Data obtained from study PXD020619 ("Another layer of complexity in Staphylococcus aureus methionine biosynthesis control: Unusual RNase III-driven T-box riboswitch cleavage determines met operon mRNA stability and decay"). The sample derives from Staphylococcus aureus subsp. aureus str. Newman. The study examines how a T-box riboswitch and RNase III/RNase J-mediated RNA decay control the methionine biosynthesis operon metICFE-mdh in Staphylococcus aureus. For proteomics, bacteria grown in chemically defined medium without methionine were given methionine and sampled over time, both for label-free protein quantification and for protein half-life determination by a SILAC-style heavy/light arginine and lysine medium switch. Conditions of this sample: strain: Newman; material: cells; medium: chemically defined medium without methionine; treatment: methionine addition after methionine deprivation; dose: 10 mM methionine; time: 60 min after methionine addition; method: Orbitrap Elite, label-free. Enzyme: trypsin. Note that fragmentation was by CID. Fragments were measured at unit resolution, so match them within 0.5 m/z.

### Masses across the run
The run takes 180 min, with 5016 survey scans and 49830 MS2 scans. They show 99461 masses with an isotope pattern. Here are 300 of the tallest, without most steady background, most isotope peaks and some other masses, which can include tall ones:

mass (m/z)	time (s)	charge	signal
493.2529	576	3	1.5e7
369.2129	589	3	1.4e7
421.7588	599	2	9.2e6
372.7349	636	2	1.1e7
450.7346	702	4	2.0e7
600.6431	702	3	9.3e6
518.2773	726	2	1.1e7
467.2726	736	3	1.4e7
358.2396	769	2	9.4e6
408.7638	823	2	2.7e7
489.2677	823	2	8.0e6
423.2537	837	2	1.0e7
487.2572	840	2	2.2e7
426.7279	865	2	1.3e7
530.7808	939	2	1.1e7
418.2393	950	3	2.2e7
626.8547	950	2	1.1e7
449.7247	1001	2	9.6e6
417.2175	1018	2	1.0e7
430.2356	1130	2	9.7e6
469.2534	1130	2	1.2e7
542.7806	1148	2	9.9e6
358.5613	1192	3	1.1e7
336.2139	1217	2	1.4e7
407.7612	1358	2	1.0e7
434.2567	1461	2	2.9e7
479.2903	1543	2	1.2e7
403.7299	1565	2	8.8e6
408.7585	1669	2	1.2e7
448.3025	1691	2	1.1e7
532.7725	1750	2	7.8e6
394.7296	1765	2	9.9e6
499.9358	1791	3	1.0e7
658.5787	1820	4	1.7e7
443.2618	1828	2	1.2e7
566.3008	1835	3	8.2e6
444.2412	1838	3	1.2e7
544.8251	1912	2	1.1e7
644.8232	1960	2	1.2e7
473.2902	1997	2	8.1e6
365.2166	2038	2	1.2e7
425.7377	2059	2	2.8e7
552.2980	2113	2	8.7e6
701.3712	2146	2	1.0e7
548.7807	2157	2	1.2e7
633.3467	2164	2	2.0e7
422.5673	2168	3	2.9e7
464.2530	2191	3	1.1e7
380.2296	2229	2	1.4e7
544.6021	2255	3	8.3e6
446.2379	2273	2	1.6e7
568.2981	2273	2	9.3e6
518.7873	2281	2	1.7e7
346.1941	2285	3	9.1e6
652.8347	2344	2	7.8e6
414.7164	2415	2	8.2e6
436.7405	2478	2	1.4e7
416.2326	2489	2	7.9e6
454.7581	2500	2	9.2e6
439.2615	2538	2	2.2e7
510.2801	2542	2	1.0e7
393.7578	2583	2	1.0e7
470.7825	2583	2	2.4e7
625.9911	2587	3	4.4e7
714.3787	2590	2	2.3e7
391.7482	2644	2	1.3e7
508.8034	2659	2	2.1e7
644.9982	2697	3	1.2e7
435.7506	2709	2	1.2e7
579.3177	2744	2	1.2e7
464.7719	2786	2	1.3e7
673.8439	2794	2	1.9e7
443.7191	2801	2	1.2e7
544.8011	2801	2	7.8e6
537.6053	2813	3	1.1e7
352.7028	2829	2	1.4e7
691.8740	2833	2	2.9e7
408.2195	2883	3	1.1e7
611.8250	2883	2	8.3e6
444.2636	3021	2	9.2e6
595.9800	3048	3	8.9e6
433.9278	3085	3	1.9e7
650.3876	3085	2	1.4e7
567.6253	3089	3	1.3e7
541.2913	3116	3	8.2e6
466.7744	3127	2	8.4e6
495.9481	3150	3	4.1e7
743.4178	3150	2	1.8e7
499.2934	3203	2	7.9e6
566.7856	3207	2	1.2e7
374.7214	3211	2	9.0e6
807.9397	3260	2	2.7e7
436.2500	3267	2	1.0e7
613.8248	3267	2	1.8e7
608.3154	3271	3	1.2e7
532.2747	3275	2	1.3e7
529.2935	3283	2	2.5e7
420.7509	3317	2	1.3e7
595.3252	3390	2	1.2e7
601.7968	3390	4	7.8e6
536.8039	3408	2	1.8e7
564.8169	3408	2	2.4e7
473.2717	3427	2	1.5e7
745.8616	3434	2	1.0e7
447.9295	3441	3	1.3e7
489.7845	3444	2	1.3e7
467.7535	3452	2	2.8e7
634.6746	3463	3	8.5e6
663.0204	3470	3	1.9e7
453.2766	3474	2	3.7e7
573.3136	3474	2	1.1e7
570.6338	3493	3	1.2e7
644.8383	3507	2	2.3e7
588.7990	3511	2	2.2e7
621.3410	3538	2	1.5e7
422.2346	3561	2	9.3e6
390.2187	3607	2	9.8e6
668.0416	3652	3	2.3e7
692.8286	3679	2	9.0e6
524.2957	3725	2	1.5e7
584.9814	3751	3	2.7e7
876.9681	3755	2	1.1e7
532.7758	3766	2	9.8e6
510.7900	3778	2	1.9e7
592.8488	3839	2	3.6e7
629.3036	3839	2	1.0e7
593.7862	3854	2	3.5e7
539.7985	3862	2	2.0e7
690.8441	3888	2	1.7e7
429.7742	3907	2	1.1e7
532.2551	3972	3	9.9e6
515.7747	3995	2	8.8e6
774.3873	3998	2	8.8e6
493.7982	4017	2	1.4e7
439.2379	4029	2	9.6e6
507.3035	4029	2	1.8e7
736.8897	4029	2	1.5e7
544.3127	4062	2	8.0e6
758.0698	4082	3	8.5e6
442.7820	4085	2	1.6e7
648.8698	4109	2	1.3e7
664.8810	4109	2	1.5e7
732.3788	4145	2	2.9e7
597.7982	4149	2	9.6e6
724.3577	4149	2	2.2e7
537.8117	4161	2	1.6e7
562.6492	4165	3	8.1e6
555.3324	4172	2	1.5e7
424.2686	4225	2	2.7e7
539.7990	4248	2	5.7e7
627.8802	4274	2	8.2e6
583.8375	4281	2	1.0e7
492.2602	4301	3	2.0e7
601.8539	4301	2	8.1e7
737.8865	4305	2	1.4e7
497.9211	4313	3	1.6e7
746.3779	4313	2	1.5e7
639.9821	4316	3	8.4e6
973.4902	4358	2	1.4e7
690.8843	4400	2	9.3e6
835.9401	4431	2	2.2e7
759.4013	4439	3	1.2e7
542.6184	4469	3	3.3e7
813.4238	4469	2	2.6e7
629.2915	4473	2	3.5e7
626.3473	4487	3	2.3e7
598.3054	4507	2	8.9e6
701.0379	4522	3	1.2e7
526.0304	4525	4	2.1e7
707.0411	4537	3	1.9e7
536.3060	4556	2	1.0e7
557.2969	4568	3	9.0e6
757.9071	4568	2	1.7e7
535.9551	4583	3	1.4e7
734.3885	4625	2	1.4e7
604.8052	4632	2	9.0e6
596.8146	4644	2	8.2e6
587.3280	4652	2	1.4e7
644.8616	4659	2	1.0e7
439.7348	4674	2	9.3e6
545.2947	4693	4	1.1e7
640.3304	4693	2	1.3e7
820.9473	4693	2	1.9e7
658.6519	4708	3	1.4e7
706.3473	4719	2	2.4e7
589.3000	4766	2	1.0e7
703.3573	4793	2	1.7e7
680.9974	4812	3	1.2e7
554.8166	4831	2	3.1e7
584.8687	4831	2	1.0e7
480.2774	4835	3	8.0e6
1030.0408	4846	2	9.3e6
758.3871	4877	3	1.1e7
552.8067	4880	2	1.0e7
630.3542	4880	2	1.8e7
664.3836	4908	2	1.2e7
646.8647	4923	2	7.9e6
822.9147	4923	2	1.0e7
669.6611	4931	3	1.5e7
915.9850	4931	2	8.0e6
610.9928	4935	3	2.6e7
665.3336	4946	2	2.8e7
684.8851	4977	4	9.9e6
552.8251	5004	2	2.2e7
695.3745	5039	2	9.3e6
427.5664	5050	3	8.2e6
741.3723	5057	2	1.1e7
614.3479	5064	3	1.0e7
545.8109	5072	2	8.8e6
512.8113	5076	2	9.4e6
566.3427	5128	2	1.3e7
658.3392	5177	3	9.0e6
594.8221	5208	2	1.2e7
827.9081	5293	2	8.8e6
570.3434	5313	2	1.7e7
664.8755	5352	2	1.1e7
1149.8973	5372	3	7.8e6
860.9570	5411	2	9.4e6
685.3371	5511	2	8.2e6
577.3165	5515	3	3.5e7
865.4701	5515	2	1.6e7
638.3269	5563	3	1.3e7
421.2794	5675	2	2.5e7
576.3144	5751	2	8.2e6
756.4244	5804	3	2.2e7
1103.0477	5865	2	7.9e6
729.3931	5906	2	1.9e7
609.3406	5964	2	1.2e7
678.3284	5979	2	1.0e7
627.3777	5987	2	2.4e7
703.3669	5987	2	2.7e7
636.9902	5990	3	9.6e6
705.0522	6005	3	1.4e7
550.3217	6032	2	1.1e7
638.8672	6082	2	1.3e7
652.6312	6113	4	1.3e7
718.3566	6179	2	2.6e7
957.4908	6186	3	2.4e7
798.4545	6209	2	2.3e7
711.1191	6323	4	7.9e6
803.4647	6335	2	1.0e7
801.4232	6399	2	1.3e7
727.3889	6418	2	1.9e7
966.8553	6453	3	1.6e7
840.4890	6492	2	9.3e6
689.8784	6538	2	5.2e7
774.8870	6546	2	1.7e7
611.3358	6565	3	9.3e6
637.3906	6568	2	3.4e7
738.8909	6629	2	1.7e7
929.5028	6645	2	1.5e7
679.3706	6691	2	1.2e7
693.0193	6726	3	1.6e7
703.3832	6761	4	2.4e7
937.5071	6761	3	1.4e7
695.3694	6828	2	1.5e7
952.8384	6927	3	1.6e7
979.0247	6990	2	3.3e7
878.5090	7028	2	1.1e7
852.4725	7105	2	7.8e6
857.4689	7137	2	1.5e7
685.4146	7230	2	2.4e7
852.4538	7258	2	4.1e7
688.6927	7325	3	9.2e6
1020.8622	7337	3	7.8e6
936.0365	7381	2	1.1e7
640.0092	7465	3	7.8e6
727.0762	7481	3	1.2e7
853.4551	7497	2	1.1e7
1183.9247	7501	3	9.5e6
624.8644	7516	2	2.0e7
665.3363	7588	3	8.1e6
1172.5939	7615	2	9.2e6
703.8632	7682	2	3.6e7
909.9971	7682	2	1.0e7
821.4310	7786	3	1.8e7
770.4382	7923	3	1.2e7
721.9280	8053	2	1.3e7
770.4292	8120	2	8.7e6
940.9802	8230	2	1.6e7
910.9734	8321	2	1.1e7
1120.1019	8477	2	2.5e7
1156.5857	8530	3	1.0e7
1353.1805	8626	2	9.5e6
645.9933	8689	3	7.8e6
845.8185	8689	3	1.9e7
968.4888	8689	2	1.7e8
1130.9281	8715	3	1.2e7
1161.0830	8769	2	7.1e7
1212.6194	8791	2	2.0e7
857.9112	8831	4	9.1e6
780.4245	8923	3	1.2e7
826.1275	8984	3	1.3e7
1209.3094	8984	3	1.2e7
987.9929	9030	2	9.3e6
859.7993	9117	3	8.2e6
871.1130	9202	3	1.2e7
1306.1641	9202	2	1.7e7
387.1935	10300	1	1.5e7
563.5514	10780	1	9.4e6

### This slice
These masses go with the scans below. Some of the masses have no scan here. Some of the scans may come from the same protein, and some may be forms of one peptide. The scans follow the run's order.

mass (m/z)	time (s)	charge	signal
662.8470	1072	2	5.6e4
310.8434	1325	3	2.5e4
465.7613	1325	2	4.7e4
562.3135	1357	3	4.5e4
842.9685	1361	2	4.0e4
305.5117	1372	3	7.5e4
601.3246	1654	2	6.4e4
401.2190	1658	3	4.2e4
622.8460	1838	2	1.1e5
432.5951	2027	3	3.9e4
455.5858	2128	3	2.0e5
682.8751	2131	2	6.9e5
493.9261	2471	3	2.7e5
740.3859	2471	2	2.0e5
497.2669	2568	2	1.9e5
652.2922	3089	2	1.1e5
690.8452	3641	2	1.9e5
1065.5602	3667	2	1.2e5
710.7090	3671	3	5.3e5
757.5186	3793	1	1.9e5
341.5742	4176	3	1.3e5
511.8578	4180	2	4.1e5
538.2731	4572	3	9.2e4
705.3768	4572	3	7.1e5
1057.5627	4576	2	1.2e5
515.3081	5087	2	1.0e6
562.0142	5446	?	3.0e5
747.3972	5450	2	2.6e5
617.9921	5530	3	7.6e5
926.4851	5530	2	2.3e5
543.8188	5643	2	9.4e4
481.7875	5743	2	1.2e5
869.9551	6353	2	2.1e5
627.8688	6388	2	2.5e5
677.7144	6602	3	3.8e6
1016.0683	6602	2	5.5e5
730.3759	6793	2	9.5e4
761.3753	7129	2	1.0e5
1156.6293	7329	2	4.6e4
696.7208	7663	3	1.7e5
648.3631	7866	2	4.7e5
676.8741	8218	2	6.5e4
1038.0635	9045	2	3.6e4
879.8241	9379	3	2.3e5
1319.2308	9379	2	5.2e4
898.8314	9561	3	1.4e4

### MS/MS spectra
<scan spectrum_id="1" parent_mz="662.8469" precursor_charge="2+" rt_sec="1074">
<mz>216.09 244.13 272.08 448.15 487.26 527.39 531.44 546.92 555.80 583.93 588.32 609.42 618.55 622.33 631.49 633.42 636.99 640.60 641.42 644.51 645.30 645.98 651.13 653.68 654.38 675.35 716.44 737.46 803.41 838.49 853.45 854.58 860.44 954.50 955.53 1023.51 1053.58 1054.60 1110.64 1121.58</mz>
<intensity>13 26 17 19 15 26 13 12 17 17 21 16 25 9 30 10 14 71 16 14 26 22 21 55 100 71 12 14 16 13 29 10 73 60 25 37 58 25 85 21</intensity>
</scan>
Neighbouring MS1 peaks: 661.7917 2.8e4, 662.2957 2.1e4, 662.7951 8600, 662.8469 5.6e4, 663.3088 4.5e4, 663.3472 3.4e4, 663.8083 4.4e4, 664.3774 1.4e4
What each peak is:
487.26	y5+
588.32	y6+ +T
716.44	y7+ +Q
853.45	y8+ +H
954.50	y9+ +T
1053.58	y10+ +V
527.39	y10++
583.93	y11++ +L
272.08	b2+ +(+57.02)-TL
609.42	b5+ +VTH
737.46	b6+ +Q
838.49	b7+ +T
1121.58	b10+ +GPE
244.13	a2+
653.68	precursor-H2O++
854.58	y8+ iso1
955.53	y9+ iso1
1054.60	y10+ iso1
Hits:
1. (+57.02)-TLVTHQTGPEGK - 75%

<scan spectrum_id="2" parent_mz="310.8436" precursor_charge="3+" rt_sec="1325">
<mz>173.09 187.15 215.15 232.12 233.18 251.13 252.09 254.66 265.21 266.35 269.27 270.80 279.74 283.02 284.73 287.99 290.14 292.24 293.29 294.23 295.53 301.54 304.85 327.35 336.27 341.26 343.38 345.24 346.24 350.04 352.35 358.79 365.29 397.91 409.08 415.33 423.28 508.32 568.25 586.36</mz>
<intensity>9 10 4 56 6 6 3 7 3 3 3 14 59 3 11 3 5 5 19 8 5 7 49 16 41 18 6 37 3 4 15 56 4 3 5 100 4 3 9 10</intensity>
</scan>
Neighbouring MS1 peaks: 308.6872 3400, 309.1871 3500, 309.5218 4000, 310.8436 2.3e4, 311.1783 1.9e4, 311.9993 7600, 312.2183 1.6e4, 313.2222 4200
What each peak is:
232.12	y2+ +GR
345.24	y3+ +L
173.09	y3++
508.32	y4+ +Y
254.66	y4++
358.79	y6++ +HA
415.33	y7++ +L
352.35	b3+ +TLH
423.28	b4+ +A
586.36	b5+ +Y
327.35	y3-H2O+
568.25	b5-H2O+
284.73	b5-H2O++
341.26	b6-H2O++
187.15	a2+
304.85	precursor-H2O+++
Hits:
1. TLHAYLGR - 99%

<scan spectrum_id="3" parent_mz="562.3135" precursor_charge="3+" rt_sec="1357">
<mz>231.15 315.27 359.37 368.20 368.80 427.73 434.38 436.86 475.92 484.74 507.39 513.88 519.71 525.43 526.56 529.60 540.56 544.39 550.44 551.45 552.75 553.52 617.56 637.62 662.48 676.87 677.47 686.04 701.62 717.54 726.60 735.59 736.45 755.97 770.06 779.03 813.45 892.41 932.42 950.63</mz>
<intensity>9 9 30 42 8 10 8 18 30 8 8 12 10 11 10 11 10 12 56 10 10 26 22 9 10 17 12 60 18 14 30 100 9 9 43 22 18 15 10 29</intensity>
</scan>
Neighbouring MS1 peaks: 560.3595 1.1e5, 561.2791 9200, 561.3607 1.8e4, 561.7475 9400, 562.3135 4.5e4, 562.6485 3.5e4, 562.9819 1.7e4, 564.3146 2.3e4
What each peak is:
525.43	y4+
735.59	y6+ +PL
368.20	y6++
436.86	y7++ +H
617.56	y10++ +VFD
686.04	y11++ +H
315.27	b3+ +SKV
813.45	b7+
950.63	b8+ +H
475.92	b8++
637.62	b11++ +PLI
701.62	b12++ +Q
770.06	b13++ +H
507.39	y4-H2O+
717.54	y6-H2O+
484.74	y12-H2O+++
434.38	b4-H2O+
736.45	y6+ iso1
Hits:
1. SKVHVFDHPLIQHK - 99%

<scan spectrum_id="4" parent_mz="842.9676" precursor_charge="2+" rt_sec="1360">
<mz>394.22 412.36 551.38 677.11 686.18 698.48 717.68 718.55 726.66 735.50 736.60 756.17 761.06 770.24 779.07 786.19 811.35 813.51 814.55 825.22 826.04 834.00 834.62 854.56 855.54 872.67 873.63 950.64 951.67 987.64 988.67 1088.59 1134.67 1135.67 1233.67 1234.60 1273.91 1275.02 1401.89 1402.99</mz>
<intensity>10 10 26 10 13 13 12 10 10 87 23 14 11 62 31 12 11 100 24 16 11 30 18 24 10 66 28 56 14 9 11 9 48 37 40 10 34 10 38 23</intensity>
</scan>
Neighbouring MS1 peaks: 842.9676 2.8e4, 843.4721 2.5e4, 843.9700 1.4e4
The same neutral mass as scan 3, at another charge and at about the same time. The peaks in common include scan 3's b7+, b8+, b13++, y6+ and y11++.
What each peak is:
412.36	y3+ +QHK
735.50	y6+ +PLI
872.67	y7+ +H
987.64	y8+ +D
1134.67	y9+ +F
1233.67	y10+ +V
686.18	y11++ +H
551.38	b5+
698.48	b6+ +F
813.51	b7+ +D
950.64	b8+ +H
1273.91	b11+ +PLI
1401.89	b12+ +Q
770.24	b13++ +H
394.22	y3-H2O+
854.56	y7-H2O+
677.11	y11-H2O++
726.66	y12-H2O++
834.00	precursor-H2O++
736.60	y6+ iso1
814.55	b7+ iso1
873.63	y7+ iso1
951.67	b8+ iso1
1135.67	y9+ iso1
1234.60	y10+ iso1
1275.02	b11+ iso1
1402.99	b12+ iso1
Hits:
1. SKVHVFDHPLIQHK - 99%

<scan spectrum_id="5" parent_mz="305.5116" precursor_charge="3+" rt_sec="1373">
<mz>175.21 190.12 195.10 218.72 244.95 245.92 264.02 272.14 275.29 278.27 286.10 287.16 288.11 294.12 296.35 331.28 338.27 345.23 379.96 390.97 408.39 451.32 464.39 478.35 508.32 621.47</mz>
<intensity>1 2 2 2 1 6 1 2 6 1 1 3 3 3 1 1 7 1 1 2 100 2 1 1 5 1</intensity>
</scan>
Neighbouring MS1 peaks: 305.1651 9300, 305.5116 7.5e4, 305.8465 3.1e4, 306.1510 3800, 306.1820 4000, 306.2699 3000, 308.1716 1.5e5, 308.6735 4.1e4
What each peak is:
338.27	y2+ +YR
451.32	y3+ +L
508.32	y4+ +G
621.47	y5+ +I
408.39	y7++ +GH
294.12	b3+ +VGH
464.39	b5+ +IG
Hits:
1. VGHIGLYR - 99%

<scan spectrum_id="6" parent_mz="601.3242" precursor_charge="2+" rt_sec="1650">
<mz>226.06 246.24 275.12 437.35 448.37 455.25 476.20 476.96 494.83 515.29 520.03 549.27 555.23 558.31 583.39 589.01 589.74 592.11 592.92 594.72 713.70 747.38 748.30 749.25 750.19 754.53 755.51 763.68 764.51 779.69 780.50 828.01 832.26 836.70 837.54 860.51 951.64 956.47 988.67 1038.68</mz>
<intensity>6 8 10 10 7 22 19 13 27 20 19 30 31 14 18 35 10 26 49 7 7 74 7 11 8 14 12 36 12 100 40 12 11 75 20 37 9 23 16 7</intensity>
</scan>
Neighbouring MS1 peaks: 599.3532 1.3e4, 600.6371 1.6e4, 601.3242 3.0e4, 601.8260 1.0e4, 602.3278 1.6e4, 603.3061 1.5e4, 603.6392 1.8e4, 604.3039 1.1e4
What each peak is:
246.24	y2+ +VK
448.37	y4+ +SD
747.38	y7+ +PSD
860.51	y8+ +L
988.67	y9+ +K
494.83	y9++
455.25	b4+
754.53	b7+ +PSD
956.47	b9+ +SD
437.35	b4-H2O+
1038.68	b10-NH3+
592.11	precursor-H2O++
748.30	y7+ iso1
Hits:
1. NVKLPSDSDVK - 99%

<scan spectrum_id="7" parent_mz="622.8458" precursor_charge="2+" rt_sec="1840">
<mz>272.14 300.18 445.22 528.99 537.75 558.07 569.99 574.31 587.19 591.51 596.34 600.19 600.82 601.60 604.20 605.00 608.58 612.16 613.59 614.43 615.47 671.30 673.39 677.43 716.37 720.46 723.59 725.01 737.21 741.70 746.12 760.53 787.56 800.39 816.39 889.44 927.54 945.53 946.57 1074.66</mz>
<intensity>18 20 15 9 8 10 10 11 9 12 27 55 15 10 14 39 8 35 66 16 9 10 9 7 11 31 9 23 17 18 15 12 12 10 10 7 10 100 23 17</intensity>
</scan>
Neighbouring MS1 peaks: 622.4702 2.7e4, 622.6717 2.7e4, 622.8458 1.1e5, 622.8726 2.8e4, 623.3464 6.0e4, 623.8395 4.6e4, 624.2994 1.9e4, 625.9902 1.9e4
What each peak is:
445.22	y4+
574.31	y5+ +E
673.39	y6+ +V
787.56	y7+ +N
945.53	y9+ +GT
1074.66	y10+ +E
537.75	y10++
300.18	b2+ +(+57.02)-LE
671.30	b6+
800.39	b7+ +E
927.54	y9-H2O+
272.14	a2+
613.59	precursor-H2O++
946.57	y9+ iso1
Hits:
1. (+57.02)-LEGTNVELGKK - 80%

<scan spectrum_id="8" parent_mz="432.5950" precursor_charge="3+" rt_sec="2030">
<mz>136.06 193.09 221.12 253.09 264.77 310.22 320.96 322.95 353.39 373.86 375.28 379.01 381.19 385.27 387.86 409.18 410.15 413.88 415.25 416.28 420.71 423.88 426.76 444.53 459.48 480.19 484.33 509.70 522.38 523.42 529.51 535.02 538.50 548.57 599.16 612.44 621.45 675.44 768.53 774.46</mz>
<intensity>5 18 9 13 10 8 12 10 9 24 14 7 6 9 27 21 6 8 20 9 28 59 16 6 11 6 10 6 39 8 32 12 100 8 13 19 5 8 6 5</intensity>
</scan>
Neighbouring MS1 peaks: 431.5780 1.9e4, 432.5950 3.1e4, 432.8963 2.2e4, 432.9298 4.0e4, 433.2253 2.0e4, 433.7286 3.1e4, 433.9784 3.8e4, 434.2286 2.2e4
What each peak is:
310.22	y2+ +YK
409.18	y3+ +V
522.38	y4+ +I
621.45	y5+ +V
768.53	y6+ +F
535.02	y9++ +KGD
599.16	y10++ +K
264.77	b5++
675.44	b6+ +F
774.46	b7+ +V
387.86	b7++
444.53	b8++ +I
426.76	precursor-H2O+++
136.06	immonium Y
410.15	y3+ iso1
523.42	y4+ iso1
Hits:
1. VKKGDFVIVYK - 99%

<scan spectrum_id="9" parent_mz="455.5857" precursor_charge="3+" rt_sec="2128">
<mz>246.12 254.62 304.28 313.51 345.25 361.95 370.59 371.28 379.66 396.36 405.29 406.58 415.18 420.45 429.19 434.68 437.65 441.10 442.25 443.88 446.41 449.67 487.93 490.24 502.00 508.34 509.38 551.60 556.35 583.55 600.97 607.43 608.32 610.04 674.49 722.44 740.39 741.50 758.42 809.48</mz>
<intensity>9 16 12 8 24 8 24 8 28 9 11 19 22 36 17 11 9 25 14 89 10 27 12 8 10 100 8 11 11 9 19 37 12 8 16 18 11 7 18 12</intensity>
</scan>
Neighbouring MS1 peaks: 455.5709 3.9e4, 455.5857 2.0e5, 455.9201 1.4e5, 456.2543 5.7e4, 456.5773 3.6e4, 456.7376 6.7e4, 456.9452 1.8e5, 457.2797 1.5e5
What each peak is:
246.12	y2+ +VK
345.25	y3+ +V
508.34	y4+ +Y
607.43	y5+ +V
304.28	y5++
722.44	y6+ +D
361.95	y6++
809.48	y7+ +S
405.29	y7++
583.55	y10++ +ELN
556.35	b5+
758.42	b7+ +SD
379.66	b7++
429.19	b8++ +V
610.04	b11++ +YVV
490.24	y4-H2O+
740.39	b7-H2O+
420.45	b8-H2O++
600.97	b11-H2O++
449.67	precursor-H2O+++
509.38	y4+ iso1
608.32	y5+ iso1
Hits:
1. AKELNSDVYVVK - 99%

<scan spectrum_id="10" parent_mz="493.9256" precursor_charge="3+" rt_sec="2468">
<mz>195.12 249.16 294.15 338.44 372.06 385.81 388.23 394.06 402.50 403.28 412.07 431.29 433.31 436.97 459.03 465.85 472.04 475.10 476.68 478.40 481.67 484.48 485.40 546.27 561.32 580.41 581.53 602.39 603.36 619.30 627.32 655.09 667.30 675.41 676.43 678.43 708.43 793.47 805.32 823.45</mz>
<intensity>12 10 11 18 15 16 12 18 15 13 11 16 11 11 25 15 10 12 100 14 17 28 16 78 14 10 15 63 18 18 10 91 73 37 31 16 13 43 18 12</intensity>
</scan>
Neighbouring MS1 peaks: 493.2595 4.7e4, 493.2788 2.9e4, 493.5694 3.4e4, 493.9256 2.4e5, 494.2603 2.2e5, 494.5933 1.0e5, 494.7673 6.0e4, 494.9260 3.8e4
What each peak is:
388.23	y3+ +IQK
619.30	y5+ +C(+57.02)A
805.32	y7+ +EG
433.31	b3+ +RLY
546.27	b4+ +I
675.41	b5+ +E
431.29	b7++ +EG
667.30	b11++
338.44	b5++ or y6++
Hits:
1. RLYIEEGC(+57.02)AIQK - 99%

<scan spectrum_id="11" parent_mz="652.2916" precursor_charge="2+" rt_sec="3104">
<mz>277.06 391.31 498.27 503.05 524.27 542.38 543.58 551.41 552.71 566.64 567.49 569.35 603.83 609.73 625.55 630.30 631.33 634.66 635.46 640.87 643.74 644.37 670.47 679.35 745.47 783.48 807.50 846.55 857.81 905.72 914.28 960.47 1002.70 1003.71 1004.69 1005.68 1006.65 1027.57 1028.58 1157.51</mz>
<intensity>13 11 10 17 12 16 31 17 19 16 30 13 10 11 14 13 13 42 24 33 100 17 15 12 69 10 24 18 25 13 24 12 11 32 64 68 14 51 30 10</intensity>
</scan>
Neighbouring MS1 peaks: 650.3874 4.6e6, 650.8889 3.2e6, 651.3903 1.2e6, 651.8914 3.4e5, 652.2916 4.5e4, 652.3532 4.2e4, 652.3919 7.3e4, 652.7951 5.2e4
What each peak is:
391.31	y3+ +PFK
551.41	y4+ +C(+57.02)
679.35	y5+ +Q
807.50	y6+ +Q
1027.57	y8+ +GY
277.06	b2+ +FE
625.55	b5+ +GYQ
1157.51	b9+
643.74	precursor-H2O++
1028.58	y8+ iso1
Hits:
1. FEGYQQC(+57.02)PFK - 99%

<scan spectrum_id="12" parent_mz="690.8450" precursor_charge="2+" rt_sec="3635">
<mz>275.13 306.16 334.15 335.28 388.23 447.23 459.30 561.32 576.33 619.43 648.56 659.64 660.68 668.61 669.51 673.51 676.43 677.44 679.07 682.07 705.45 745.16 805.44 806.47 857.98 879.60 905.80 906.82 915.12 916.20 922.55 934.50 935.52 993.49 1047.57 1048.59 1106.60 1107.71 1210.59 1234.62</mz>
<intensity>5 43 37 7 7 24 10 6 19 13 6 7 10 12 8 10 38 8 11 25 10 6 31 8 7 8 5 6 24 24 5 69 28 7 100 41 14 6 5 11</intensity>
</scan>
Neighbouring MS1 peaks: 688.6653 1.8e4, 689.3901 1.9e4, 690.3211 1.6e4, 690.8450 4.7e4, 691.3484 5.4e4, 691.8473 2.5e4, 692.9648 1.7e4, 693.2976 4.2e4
Compared with scan 10, this peptide measures about 99.08 Da lighter. Recurring here: scan 10's y3+, y5+ and y7+. Moved by the same mass: scan 10's b3+ to 334.15 (b2+ here), b4+ to 447.23 (b3+ here), b5+ to 576.33 (b4+ here).
What each peak is:
275.13	y2+ +QK
388.23	y3+ +I
459.30	y4+ +A
619.43	y5+ +C(+57.02)
676.43	y6+ +G
805.44	y7+ +E
934.50	y8+ +E
1047.57	y9+ +I
1210.59	y10+ +Y
334.15	b2+ +(+57.02)-LY
447.23	b3+ +I
576.33	b4+ +E
705.45	b5+ +E
922.55	b7+ +GC(+57.02)
993.49	b8+ +A
1106.60	b9+ +I
1234.62	b10+ +Q
306.16	a2+
682.07	precursor-H2O++
677.44	y6+ iso1
806.47	y7+ iso1
935.52	y8+ iso1
1048.59	y9+ iso1
1107.71	b9+ iso1
Hits:
1. (+57.02)-LYIEEGC(+57.02)AIQK - 85%

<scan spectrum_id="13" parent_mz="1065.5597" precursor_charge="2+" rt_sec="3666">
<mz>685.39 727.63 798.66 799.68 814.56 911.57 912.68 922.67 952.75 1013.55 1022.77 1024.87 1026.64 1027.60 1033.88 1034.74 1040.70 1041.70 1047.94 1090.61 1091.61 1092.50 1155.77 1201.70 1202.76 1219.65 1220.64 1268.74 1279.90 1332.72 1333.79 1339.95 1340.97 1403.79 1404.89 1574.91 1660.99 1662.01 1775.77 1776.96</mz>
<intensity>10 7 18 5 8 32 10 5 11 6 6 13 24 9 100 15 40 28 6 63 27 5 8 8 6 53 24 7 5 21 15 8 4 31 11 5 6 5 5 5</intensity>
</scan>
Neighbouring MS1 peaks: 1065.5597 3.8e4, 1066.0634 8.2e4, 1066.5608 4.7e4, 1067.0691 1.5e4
What each peak is:
922.67	y9+
1090.61	y11+ +PA
1219.65	y12+ +E
1332.72	y13+ +I
1403.79	y14+ +A
1660.99	y17+ +SGL
952.75	y19++ +KD
727.63	b7+
798.66	b8+ +A
911.57	b9+ +I
1040.70	b10+ +E
1279.90	b13+ +PAA
1201.70	y12-H2O+
1022.77	b10-H2O+
799.68	b8+ iso1
912.68	b9+ iso1
1041.70	b10+ iso1
1091.61	y11+ iso1
1202.76	y12-H2O+ iso1
1220.64	y12+ iso1
1333.79	y13+ iso1
1404.89	y14+ iso1
1662.01	y17+ iso1
Hits:
1. ILKDSGLAIEPAATM(+15.99)AEGAQK - 99%

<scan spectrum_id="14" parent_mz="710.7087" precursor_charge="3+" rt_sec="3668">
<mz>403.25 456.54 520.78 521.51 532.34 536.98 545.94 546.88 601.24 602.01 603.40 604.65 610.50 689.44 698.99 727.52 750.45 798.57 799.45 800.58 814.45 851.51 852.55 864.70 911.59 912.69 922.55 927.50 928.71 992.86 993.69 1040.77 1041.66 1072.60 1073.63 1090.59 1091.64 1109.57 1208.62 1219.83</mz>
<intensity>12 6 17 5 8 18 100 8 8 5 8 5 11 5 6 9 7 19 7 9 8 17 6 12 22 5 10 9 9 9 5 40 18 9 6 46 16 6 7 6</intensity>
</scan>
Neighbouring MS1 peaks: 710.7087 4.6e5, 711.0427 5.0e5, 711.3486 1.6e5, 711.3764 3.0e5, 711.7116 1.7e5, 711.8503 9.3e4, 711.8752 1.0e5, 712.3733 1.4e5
The same neutral mass as scan 13, at another charge and at about the same time. Recurring here: that scan's b7+, b8+, b9+, b10+, y9+ and y11+.
What each peak is:
403.25	y4+
532.34	y5+ +E
603.40	y6+ +A
750.45	y7+ +M(+15.99)
851.51	y8+ +T
922.55	y9+ +A
1090.59	y11+ +PA
545.94	y11++
610.50	y12++ +E
727.52	b7+
798.57	b8+ +A
911.59	b9+ +I
456.54	b9++
1040.77	b10+ +E
520.78	b10++
1208.62	b12+ +PA
864.70	b17++
992.86	b20++ +GAQ
1072.60	y11-H2O+
536.98	y11-H2O++
799.45	b8+ iso1
852.55	y8+ iso1
912.69	b9+ iso1
1041.66	b10+ iso1
1073.63	y11-H2O+ iso1
1091.64	y11+ iso1
Hits:
1. ILKDSGLAIEPAATM(+15.99)AEGAQK - 99%

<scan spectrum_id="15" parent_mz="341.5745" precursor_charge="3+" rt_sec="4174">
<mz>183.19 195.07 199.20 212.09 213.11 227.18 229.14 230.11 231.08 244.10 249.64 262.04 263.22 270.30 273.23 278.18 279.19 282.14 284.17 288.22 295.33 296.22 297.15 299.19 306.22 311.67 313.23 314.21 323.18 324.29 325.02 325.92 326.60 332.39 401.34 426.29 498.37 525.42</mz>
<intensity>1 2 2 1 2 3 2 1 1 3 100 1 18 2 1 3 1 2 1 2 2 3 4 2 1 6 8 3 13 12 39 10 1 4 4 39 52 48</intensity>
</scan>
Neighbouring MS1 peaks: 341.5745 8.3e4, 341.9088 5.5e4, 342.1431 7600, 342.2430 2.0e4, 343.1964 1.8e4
What each peak is:
401.34	y3+ +ILR
498.37	y4+ +P
249.64	y4++
299.19	y5++ +V
313.23	b3+ +KLA
426.29	b4+ +I
525.42	b5+ +V
263.22	b5++
311.67	b6++ +P
295.33	b3-H2O+
296.22	b3-NH3+
Hits:
1. KLAIVPILR - 99%

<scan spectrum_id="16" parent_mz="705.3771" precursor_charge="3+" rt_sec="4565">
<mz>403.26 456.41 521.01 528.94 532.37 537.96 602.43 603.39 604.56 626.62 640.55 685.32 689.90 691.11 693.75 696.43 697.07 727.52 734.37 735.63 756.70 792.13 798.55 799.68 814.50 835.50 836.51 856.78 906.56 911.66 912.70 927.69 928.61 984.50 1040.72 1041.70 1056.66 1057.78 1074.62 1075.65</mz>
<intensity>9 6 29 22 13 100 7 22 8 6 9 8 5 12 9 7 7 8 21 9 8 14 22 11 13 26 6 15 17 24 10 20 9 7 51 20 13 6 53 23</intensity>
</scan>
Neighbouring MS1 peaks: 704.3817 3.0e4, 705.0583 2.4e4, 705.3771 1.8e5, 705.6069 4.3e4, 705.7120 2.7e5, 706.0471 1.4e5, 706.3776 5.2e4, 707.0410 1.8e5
Compared with scan 14, the neutral mass is about 15.99 Da lighter. Recurring here: scan 14's b8+, b9+, b9++, b10+, b10++, y4+, y5+ and y6+. Shifted by that mass, divided by the ion's charge: that scan's b17++ to 856.78, b20++ to 984.50, y7+ to 734.37, y8+ to 835.50, y9+ to 906.56.
What each peak is:
403.26	y4+
532.37	y5+ +E
603.39	y6+ +A
734.37	y7+ +M
835.50	y8+ +T
906.56	y9+ +A
1074.62	y11+ +PA
537.96	y11++
602.43	y12++ +E
727.52	b7+
798.55	b8+ +A
911.66	b9+ +I
456.41	b9++
1040.72	b10+ +E
521.01	b10++
640.55	b13++ +PAA
691.11	b14++ +T
756.70	b15++ +M
792.13	b16++ +A
856.78	b17++ +E
984.50	b20++ +GAQ
528.94	y11-H2O++
604.56	y6+ iso1
799.68	b8+ iso1
836.51	y8+ iso1
912.70	b9+ iso1
1041.70	b10+ iso1
1075.65	y11+ iso1
Hits:
1. ILKDSGLAIEPAATMAEGAQK - 99%

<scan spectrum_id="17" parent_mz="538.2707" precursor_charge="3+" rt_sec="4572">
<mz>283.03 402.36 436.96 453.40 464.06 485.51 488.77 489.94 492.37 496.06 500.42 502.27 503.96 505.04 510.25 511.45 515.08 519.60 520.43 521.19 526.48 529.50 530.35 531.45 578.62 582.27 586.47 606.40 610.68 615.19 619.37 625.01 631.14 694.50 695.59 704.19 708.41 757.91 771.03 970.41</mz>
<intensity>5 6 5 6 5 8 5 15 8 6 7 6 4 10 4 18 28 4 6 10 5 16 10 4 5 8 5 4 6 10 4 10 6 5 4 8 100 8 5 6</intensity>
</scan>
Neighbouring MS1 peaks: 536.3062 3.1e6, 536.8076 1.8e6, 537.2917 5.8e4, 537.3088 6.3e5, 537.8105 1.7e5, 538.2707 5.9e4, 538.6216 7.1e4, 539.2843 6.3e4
What each peak is:
402.36	y3+ +INR
488.77	y8++
970.41	b8+
485.51	b8++
606.40	b10++ +LQ
619.37	b5-H2O+
Hits:
1. HLEQEFDALQINR - 75%

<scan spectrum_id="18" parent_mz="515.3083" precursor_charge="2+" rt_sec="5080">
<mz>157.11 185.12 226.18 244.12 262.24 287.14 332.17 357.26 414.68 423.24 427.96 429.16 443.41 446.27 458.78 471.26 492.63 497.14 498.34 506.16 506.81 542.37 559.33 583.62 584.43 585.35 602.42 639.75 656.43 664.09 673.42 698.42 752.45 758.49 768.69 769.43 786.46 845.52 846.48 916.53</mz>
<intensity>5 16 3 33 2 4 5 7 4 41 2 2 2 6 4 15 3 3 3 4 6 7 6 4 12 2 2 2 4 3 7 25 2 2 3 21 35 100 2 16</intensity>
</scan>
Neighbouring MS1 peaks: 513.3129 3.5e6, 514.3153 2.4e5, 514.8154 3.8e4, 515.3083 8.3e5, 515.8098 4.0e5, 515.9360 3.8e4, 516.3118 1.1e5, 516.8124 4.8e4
What each peak is:
244.12	y2+ +PK
357.26	y3+ +I
471.26	y4+ +N
584.43	y5+ +I
698.42	y6+ +N
845.52	y7+ +F
423.24	y7++
916.53	y8+ +A
458.78	y8++
185.12	b2+ +IA
332.17	b3+ +F
446.27	b4+ +N
559.33	b5+ +I
673.42	b6+ +N
786.46	b7+ +I
226.18	y2-H2O+
429.16	b4-NH3+
542.37	b5-NH3+
656.43	b6-NH3+
769.43	b7-NH3+
157.11	a2+
758.49	a7+
585.35	y5+ iso1
846.48	y7+ iso1
Hits:
1. IAFNINIPK - 99%

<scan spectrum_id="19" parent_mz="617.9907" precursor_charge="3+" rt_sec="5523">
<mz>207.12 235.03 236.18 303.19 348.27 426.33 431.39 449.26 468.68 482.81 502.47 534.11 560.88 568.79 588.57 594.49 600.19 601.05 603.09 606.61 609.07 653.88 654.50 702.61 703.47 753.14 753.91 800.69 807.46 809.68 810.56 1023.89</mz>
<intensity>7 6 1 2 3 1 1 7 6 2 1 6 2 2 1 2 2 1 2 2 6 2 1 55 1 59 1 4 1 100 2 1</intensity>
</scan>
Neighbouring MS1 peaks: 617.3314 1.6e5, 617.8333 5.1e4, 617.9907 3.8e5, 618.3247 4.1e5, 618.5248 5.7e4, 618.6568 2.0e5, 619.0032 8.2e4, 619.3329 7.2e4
What each peak is:
482.81	y9++
702.61	y14++
468.68	y14+++
753.14	y15++ +T
809.68	y16++ +I
594.49	y17+++ +Y
235.03	b2+ +AY
348.27	b3+ +I
449.26	b4+ +T
207.12	a2+
Hits:
1. AYITPGLGDAGDRLFGTK - 90%

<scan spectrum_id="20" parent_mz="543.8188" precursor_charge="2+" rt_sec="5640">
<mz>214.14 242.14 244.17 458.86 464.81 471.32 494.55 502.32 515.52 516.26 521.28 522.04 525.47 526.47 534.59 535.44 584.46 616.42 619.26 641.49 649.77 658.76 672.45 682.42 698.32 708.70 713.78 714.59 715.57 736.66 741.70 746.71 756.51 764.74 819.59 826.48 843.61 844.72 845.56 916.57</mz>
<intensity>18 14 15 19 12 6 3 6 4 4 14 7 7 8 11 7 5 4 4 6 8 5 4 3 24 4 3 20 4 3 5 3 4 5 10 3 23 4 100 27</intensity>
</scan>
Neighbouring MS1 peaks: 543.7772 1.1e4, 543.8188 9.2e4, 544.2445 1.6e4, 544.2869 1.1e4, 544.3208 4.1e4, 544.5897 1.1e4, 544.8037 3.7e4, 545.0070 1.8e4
Against scan 18, this peptide measures about 57.02 Da heavier. Shared peaks include that scan's y2+, y4+, y5+, y6+, y7+, y8+ and y8++. Shifted by that mass: scan 18's b2+ to 242.14, b5+ to 616.42, b7+ to 843.61.
What each peak is:
244.17	y2+ +PK
471.32	y4+ +NI
584.46	y5+ +I
698.32	y6+ +N
845.56	y7+ +F
916.57	y8+ +A
458.86	y8++
242.14	b2+ +(+57.02)-IA
616.42	b5+ +FNI
843.61	b7+ +NI
826.48	b7-NH3+
214.14	a2+
844.72	b7+ iso1
Hits:
1. (+57.02)-IAFNINIPK - 80%

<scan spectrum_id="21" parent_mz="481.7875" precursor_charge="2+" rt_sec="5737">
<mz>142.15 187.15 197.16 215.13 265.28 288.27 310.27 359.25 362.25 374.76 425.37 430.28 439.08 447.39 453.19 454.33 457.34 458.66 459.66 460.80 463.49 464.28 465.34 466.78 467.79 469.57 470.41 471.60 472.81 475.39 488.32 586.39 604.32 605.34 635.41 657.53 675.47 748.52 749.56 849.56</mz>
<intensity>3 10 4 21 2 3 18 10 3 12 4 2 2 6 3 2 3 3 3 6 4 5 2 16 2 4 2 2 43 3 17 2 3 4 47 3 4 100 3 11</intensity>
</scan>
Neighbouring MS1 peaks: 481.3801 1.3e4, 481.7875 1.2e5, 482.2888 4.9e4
What each peak is:
288.27	y2+ +LR
359.25	y3+ +A
488.32	y4+ +E
635.41	y5+ +F
748.52	y6+ +L
374.76	y6++
849.56	y7+ +T
425.37	y7++
215.13	b2+ +IT
475.39	b4+ +LF
604.32	b5+ +E
675.47	b6+ +A
197.16	b2-H2O+
310.27	b3-H2O+
457.34	b4-H2O+
586.39	b5-H2O+
657.53	b6-H2O+
187.15	a2+
447.39	a4+
472.81	precursor-H2O++
749.56	y6+ iso1
Hits:
1. ITLFEALR - 99%

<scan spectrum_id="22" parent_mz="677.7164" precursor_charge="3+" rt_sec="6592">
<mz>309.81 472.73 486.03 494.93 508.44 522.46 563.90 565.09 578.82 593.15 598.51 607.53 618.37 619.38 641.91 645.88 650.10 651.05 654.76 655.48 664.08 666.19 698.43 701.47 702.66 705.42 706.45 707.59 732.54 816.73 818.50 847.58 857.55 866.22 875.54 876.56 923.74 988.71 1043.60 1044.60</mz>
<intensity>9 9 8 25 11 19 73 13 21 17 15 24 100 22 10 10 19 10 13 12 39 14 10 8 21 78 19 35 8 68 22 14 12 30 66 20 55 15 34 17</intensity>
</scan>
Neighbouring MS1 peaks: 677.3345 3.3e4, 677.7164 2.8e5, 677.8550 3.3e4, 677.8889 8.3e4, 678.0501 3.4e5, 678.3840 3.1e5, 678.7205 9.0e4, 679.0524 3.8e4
What each peak is:
618.37	y5+
309.81	y5++
705.42	y6+ +S
818.50	y7+ +L
875.54	y8+ +G
988.71	y9+ +I
494.93	y9++
593.15	y11++ +PV
732.54	b6+
847.58	b7+ +D
472.73	b8++ +P
1043.60	b9+ +V
522.46	b9++
578.82	b10++ +I
607.53	b11++ +G
664.08	b12++ +L
707.59	b13++ +S
857.55	y8-H2O+
598.51	b11-H2O++
706.45	y6+ iso1
876.56	y8+ iso1
1044.60	b9+ iso1
Hits:
1. IFKETIDPVIGLSPFQAR - 99%

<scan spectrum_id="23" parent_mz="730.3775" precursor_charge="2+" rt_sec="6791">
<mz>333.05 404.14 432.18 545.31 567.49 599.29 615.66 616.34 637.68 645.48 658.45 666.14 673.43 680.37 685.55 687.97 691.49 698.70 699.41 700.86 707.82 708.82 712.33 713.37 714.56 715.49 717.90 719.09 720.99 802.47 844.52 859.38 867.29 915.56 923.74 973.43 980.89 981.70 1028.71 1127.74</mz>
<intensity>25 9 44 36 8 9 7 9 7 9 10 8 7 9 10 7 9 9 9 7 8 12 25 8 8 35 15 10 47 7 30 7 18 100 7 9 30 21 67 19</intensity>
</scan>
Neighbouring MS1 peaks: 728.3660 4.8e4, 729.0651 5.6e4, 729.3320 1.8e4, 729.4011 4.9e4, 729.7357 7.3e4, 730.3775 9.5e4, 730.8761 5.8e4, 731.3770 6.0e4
What each peak is:
658.45	y6+
715.49	y7+ +G
844.52	y8+ +E
915.56	y9+ +A
1028.71	y10+ +I
1127.74	y11+ +V
333.05	b2+ +(+57.02)-C(+57.02)D
432.18	b3+ +V
616.34	b5+ +IA
802.47	b7+ +EG
599.29	b5-NH3+
404.14	a3+
545.31	b4+ or y5+
720.99	precursor-H2O++
Hits:
1. (+57.02)-C(+57.02)DVIAEGIVEAVK - 60%
2. C(+57.02)D(+57.02)VIAEGIVEAVK - 15%
The peaks do not settle the modification site.

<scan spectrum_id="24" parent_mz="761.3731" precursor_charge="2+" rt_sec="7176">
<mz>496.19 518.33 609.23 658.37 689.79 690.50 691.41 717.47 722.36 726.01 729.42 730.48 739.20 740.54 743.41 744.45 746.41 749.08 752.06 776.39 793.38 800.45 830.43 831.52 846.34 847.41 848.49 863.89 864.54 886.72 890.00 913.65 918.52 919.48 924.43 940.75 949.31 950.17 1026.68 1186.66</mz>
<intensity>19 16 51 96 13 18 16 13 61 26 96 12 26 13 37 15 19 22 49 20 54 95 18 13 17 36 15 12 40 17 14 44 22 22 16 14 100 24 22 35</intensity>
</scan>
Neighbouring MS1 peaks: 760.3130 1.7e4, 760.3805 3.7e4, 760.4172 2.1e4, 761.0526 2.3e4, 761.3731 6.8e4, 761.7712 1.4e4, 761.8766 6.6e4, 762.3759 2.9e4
What each peak is:
658.37	y6+
729.42	y7+ +A
800.45	y8+ +A
913.65	y9+ +I
1026.68	y10+ +L
1186.66	y11+ +C(+57.02)
496.19	b3+ +(+57.02)-FMC(+57.02)
609.23	b4+ +L
722.36	b5+ +I
793.38	b6+ +A
864.54	b7+ +A
846.34	b7-H2O+
752.06	precursor-H2O++
730.48	y7+ iso1
Hits:
1. (+57.02)-FMC(+57.02)LIAAPEGVEK - 65%
2. FM(+57.02)C(+57.02)LIAAPEGVEK - 10%
The peaks do not settle the modification site.

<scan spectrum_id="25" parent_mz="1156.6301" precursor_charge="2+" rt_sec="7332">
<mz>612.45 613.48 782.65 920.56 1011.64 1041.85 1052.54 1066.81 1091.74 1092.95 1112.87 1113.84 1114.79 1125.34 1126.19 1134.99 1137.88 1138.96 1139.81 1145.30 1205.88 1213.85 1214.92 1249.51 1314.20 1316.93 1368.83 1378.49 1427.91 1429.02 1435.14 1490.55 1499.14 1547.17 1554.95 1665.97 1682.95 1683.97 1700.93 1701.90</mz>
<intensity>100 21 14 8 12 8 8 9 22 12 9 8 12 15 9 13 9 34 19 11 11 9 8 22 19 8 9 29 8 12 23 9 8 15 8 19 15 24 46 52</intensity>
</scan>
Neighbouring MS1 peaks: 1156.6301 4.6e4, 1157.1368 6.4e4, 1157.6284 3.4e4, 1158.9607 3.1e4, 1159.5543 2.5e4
What each peak is:
612.45	y5+
782.65	y7+ +GI
1011.64	y9+ +TQ
1112.87	y10+ +T
1213.85	y11+ +T
1427.91	y13+ +TL
1700.93	b16+
1682.95	b16-H2O+
1683.97	b16-NH3+
613.48	y5+ iso1
1113.84	y10+ iso1
1214.92	y11+ iso1
1701.90	b16+ iso1
Hits:
1. TNDELIAQTLTTTQGIPINIR - 90%

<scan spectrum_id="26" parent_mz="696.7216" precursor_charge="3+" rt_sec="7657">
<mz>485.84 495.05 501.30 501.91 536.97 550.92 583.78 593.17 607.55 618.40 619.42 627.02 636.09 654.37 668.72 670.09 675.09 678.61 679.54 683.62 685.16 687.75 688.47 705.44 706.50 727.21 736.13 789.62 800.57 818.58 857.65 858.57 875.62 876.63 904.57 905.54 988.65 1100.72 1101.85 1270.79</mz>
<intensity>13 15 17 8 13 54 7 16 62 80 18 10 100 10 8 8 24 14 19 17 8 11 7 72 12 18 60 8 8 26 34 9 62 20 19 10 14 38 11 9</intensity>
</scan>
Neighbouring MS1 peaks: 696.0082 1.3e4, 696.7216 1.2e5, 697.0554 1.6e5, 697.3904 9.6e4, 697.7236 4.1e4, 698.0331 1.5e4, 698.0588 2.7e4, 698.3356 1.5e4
What each peak is:
618.40	y5+
705.44	y6+ +S
818.58	y7+ +L
875.62	y8+ +G
988.65	y9+ +I
495.05	y9++
593.17	y11++ +PV
789.62	b6+
904.57	b7+ +D
501.30	b8++ +P
1100.72	b9+ +V
550.92	b9++
607.55	b10++ +I
1270.79	b11+ +G
636.09	b11++
736.13	b13++ +LS
688.47	y6-NH3+
800.57	y7-H2O+
485.84	y9-H2O++
583.78	y11-H2O++
627.02	b11-H2O++
683.62	b12-H2O++
727.21	b13-H2O++
619.42	y5+ iso1
706.50	y6+ iso1
876.63	y8+ iso1
905.54	b7+ iso1
1101.85	b9+ iso1
Hits:
1. (+57.02)-IFKETIDPVIGLSPFQAR - 30%
2. IFKETID(+57.02)PVIGLSPFQAR - 15%
3. IFK(+57.02)ETIDPVIGLSPFQAR - 15%
4. IFKE(+57.02)TIDPVIGLSPFQAR - 5%
The peaks do not settle the modification site.

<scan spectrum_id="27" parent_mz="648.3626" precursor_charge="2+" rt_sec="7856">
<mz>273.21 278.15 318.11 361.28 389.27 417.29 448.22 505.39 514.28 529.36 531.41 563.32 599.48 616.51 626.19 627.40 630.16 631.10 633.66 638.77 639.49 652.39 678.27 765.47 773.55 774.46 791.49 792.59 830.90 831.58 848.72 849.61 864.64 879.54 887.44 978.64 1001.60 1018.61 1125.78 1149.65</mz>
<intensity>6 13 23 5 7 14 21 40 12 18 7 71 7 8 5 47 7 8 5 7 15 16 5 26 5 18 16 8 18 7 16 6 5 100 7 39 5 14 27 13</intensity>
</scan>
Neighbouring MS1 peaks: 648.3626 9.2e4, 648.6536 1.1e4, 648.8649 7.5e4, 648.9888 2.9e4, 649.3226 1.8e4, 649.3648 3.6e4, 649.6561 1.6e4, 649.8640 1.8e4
What each peak is:
278.15	y2+ +MK
448.22	y4+ +GI
505.39	y5+ +G
652.39	y6+ +F
765.47	y7+ +I
879.54	y8+ +N
978.64	y9+ +V
1125.78	y10+ +F
563.32	y10++
318.11	b3+ +GIF
417.29	b4+ +V
531.41	b5+ +N
791.49	b7+ +IF
1018.61	b10+ +GGI
1149.65	b11+ +M
514.28	b5-NH3+
627.40	b6-NH3+
773.55	b7-H2O+
774.46	b7-NH3+
831.58	b8-NH3+
887.44	b9-H2O+
1001.60	b10-NH3+
389.27	a4+
616.51	a6+
639.49	precursor-H2O++
792.59	b7+ iso1
Hits:
1. GIFVNIFGGIMK - 99%

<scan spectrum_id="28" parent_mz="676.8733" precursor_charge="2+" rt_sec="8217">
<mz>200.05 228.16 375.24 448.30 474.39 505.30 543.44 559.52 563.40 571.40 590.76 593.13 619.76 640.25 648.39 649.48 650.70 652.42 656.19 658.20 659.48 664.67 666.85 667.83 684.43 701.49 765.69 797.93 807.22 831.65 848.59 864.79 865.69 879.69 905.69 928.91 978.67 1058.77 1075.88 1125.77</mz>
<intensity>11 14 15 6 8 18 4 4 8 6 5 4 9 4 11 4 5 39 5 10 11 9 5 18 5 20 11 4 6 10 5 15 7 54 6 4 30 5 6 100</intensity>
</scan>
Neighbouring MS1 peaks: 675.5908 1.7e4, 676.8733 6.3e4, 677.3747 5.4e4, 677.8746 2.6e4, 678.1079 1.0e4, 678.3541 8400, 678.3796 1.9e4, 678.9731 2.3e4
Compared with scan 27, this peptide measures about 57.02 Da heavier. The peaks in common include scan 27's y4+, y5+, y6+, y7+, y8+, y9+, y10+ and y10++. Moved by the same mass: that scan's b3+ to 375.24, b4+ to 474.39, b7+ to 848.59, b10+ to 1075.88.
What each peak is:
448.30	y4+
505.30	y5+ +G
652.42	y6+ +F
765.69	y7+ +I
879.69	y8+ +N
978.67	y9+ +V
1125.77	y10+ +F
563.40	y10++
619.76	y11++ +I
228.16	b2+ +(+57.02)-GI
375.24	b3+ +F
474.39	b4+ +V
701.49	b6+ +NI
848.59	b7+ +F
905.69	b8+ +G
1075.88	b10+ +GI
571.40	b5-NH3+
684.43	b6-NH3+
831.65	b7-NH3+
1058.77	b10-NH3+
200.05	a2+
667.83	precursor-H2O++
Hits:
1. (+57.02)-GIFVNIFGGIMK - 50%

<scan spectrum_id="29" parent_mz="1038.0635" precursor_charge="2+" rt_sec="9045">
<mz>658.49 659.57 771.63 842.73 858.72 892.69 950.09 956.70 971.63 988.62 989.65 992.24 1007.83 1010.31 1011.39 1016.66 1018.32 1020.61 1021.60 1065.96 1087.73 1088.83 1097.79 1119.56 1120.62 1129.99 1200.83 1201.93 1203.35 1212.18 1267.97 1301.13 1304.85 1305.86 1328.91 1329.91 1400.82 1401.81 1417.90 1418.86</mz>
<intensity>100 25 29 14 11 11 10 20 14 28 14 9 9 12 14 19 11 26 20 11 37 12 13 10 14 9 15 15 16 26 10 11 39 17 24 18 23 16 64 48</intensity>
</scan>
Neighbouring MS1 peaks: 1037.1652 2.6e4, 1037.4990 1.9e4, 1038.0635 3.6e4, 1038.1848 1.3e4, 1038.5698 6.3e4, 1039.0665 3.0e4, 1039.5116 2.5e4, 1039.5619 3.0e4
What each peak is:
658.49	y6+
771.63	y7+ +L
842.73	y8+ +A
956.70	y9+ +N
1087.73	y10+ +M
1200.83	y11+ +I
1328.91	y12+ +Q
988.62	b8+
1119.56	b9+ +M
1304.85	b11+ +NA
1417.90	b12+ +L
971.63	b8-NH3+
1400.82	b12-NH3+
659.57	y6+ iso1
989.65	b8+ iso1
1088.83	y10+ iso1
1305.86	b11+ iso1
1329.91	y12+ iso1
1401.81	b12-NH3+ iso1
1418.86	b12+ iso1
Hits:
1. DINQYIQIMNALPSIITK - 90%

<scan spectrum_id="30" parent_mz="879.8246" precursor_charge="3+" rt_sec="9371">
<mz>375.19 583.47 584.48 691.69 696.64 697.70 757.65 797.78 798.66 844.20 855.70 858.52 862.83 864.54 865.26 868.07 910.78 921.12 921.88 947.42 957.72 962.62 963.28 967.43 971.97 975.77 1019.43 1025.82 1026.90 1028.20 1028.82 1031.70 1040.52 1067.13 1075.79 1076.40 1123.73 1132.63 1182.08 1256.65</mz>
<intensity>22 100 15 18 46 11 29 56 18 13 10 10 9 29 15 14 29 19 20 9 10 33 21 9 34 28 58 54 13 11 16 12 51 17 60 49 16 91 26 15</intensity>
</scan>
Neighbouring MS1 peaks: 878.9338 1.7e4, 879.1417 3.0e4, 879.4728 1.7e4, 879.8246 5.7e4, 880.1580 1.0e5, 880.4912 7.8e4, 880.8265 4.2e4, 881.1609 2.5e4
What each peak is:
583.47	y5+
696.64	y6+ +L
797.78	y7+ +T
910.78	y8+ +L
1025.82	y9+ +D
691.69	y12++ +KEV
947.42	y17++
975.77	y18++ +G
1040.52	y19++ +E
1075.79	y20++ +A
1132.63	y21++ +I
1182.08	y22++ +V
375.19	b3+ +C(+57.02)DV
858.52	b8+
957.72	b9+ +V
1256.65	b12+ +EAV
757.65	b14++ +KE
864.54	b16++ +VD
921.12	b17++ +L
971.97	b18++ +T
1028.20	b19++ +L
855.70	b16-H2O++
962.62	b18-H2O++
1019.43	b19-H2O++
584.48	y5+ iso1
697.70	y6+ iso1
798.66	y7+ iso1
1026.90	y9+ iso1
Hits:
1. C(+57.02)DVIAEGIVEAVKEVDLTLPLVVR - 99%

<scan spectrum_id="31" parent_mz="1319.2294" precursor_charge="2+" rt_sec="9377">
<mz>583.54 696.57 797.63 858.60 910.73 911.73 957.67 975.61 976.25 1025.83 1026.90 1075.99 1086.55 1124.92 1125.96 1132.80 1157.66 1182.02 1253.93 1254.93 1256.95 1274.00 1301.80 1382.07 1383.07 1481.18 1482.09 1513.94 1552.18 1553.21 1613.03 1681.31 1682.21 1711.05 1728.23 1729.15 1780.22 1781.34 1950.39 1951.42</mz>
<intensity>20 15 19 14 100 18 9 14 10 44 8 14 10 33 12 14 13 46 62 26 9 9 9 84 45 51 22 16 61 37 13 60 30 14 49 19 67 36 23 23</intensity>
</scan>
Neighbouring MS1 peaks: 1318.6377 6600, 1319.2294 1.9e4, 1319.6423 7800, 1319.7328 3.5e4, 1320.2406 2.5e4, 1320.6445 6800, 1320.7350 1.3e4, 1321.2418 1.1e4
Same neutral mass as scan 30, at another charge and at about the same time. The peaks in common include that scan's y5+, y6+, y7+, y8+, y9+, y18++, y20++ and y22++.
What each peak is:
583.54	y5+
696.57	y6+ +L
797.63	y7+ +T
910.73	y8+ +L
1025.83	y9+ +D
1124.92	y10+ +V
1253.93	y11+ +E
1382.07	y12+ +K
1481.18	y13+ +V
1552.18	y14+ +A
1681.31	y15+ +E
1780.22	y16+ +V
1950.39	y18+ +GI
975.61	y18++
1075.99	y20++ +AE
1182.02	y22++ +VI
858.60	b8+
957.67	b9+ +V
1086.55	b10+ +E
1157.66	b11+ +A
1256.95	b12+ +V
1513.94	b14+ +KE
1613.03	b15+ +V
1728.23	b16+ +D
1711.05	b16-NH3+
911.73	y8+ iso1
1026.90	y9+ iso1
1125.96	y10+ iso1
1254.93	y11+ iso1
1383.07	y12+ iso1
1482.09	y13+ iso1
1553.21	y14+ iso1
1682.21	y15+ iso1
1729.15	b16+ iso1
1781.34	y16+ iso1
1951.42	y18+ iso1
Hits:
1. C(+57.02)DVIAEGIVEAVKEVDLTLPLVVR - 99%

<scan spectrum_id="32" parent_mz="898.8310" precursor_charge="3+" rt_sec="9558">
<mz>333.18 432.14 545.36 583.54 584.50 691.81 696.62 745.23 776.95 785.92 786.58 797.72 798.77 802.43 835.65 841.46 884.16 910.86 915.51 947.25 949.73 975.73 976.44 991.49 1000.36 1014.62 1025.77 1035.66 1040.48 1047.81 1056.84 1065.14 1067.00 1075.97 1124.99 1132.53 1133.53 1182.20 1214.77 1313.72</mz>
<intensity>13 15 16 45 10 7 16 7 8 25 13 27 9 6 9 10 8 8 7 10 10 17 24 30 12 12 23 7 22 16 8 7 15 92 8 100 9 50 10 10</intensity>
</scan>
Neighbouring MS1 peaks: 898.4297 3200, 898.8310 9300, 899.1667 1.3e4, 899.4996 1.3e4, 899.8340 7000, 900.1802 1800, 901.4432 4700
Compared with scan 30, the neutral mass is about 57.02 Da heavier. Recurring here: scan 30's y9+, y12++, y17++, y18++, y19++, y20++, y21++ and y22++. Moved by the same mass, divided by the ion's charge: scan 30's b3+ to 432.14, b8+ to 915.51, b9+ to 1014.62, b12+ to 1313.72, b14++ to 785.92.
What each peak is:
583.54	y5+
696.62	y6+ +L
797.72	y7+ +T
910.86	y8+ +L
1025.77	y9+ +D
1124.99	y10+ +V
691.81	y12++ +KE
841.46	y15++ +EAV
947.25	y17++ +IV
975.73	y18++ +G
1040.48	y19++ +E
1075.97	y20++ +A
1132.53	y21++ +I
1182.20	y22++ +V
333.18	b2+ +(+57.02)-C(+57.02)D
432.14	b3+ +V
545.36	b4+ +I
802.43	b7+ +AEG
915.51	b8+ +I
1014.62	b9+ +V
1214.77	b11+ +EA
1313.72	b12+ +V
785.92	b14++ +KE
835.65	b15++ +V
949.73	b17++ +DL
1000.36	b18++ +T
1056.84	b19++ +L
884.16	b16-H2O++
1047.81	b19-H2O++
991.49	b18-H2O++ or b18-NH3++
584.50	y5+ iso1
798.77	y7+ iso1
Hits:
1. (+57.02)-C(+57.02)DVIAEGIVEAVKEVDLTLPLVVR - 70%

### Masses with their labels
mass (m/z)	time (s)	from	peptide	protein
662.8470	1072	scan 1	(+57.02)-TLVTHQTGPEGK (uncertain)	sucC, if the peptide is right
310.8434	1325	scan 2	TLHAYLGR	addB
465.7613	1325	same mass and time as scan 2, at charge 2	TLHAYLGR	addB
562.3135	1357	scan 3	SKVHVFDHPLIQHK	upp
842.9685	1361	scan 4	SKVHVFDHPLIQHK	upp
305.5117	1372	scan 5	VGHIGLYR	upp
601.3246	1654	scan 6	NVKLPSDSDVK	Uncharacterized protein (A0A0H3KA78)
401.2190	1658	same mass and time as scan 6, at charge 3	NVKLPSDSDVK	Uncharacterized protein (A0A0H3KA78)
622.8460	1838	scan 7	(+57.02)-LEGTNVELGKK (uncertain)	sucC, if the peptide is right
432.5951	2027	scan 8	VKKGDFVIVYK	Uncharacterized protein (A0A0H3KA78)
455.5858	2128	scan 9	AKELNSDVYVVK	sucC
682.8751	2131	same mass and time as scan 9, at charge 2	AKELNSDVYVVK	sucC
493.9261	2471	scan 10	RLYIEEGC(+57.02)AIQK	sucC
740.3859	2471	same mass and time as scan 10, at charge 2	RLYIEEGC(+57.02)AIQK	sucC
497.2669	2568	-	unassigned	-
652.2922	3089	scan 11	FEGYQQC(+57.02)PFK	addB
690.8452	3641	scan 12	(+57.02)-LYIEEGC(+57.02)AIQK	sucC
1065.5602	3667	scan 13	ILKDSGLAIEPAATM(+15.99)AEGAQK	sucC
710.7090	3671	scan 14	ILKDSGLAIEPAATM(+15.99)AEGAQK	sucC
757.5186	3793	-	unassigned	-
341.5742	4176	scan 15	KLAIVPILR	upp
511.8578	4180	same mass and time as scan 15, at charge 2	KLAIVPILR	upp
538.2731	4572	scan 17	HLEQEFDALQINR (uncertain)	addB, if the peptide is right
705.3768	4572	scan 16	ILKDSGLAIEPAATMAEGAQK	sucC
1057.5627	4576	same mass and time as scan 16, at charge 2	ILKDSGLAIEPAATMAEGAQK	sucC
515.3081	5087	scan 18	IAFNINIPK	sucC
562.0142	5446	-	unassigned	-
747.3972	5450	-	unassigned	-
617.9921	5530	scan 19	AYITPGLGDAGDRLFGTK	upp
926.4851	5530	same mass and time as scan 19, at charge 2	AYITPGLGDAGDRLFGTK	upp
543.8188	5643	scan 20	(+57.02)-IAFNINIPK (uncertain)	sucC, if the peptide is right
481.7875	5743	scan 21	ITLFEALR	addB
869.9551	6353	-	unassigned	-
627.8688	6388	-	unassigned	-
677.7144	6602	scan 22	IFKETIDPVIGLSPFQAR	sucC
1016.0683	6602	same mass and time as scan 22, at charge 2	IFKETIDPVIGLSPFQAR	sucC
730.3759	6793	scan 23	(+57.02)-C(+57.02)DVIAEGIVEAVK (uncertain)	sucC, if the peptide is right
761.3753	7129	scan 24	(+57.02)-FMC(+57.02)LIAAPEGVEK (uncertain)	upp, if the peptide is right
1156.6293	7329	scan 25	TNDELIAQTLTTTQGIPINIR	addB
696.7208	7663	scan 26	(+57.02)-IFKETIDPVIGLSPFQAR (only a guess)	sucC, if the peptide is right
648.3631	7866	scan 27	GIFVNIFGGIMK	sucC
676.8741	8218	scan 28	(+57.02)-GIFVNIFGGIMK (uncertain)	sucC, if the peptide is right
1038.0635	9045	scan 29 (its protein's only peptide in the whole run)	DINQYIQIMNALPSIITK	cca (rests on one peptide)
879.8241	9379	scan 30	C(+57.02)DVIAEGIVEAVKEVDLTLPLVVR	sucC
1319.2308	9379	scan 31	C(+57.02)DVIAEGIVEAVKEVDLTLPLVVR	sucC
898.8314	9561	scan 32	(+57.02)-C(+57.02)DVIAEGIVEAVKEVDLTLPLVVR (uncertain)	sucC, if the peptide is right

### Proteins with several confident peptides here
- Scans 2, 11, 21 and 25: 4 peptides of ATP-dependent helicase/deoxyribonuclease subunit B (addB, A6QFH7). These scans cover residues 2-9, 706-713, 778-787 and 904-924 of its 1158 residues. Scan 17 may belong here too.
- Scans 3, 4, 5, 15 and 19: 4 peptides of Uracil phosphoribosyltransferase (upp, A6QIV6). These scans cover residues 2-15, 71-79, 97-104 and 192-209 of its 209 residues. Scan 24 may belong here too.
- Scans 6 and 8: 2 peptides of Uncharacterized protein (NWMN_2283, A0A0H3KA78). These scans cover residues 61-82 of its 118 residues.
- Scans 9, 10, 12, 13, 14, 16, 18, 22, 27, 30 and 31: 8 peptides of Succinate--CoA ligase [ADP-forming] subunit beta (sucC, A6QGE5). These scans cover residues 35-46, 95-106, 144-161, 163-171, 313-348 and 360-380 of its 388 residues. Scans 1, 7, 20, 23, 26, 28 and 32 may belong here too.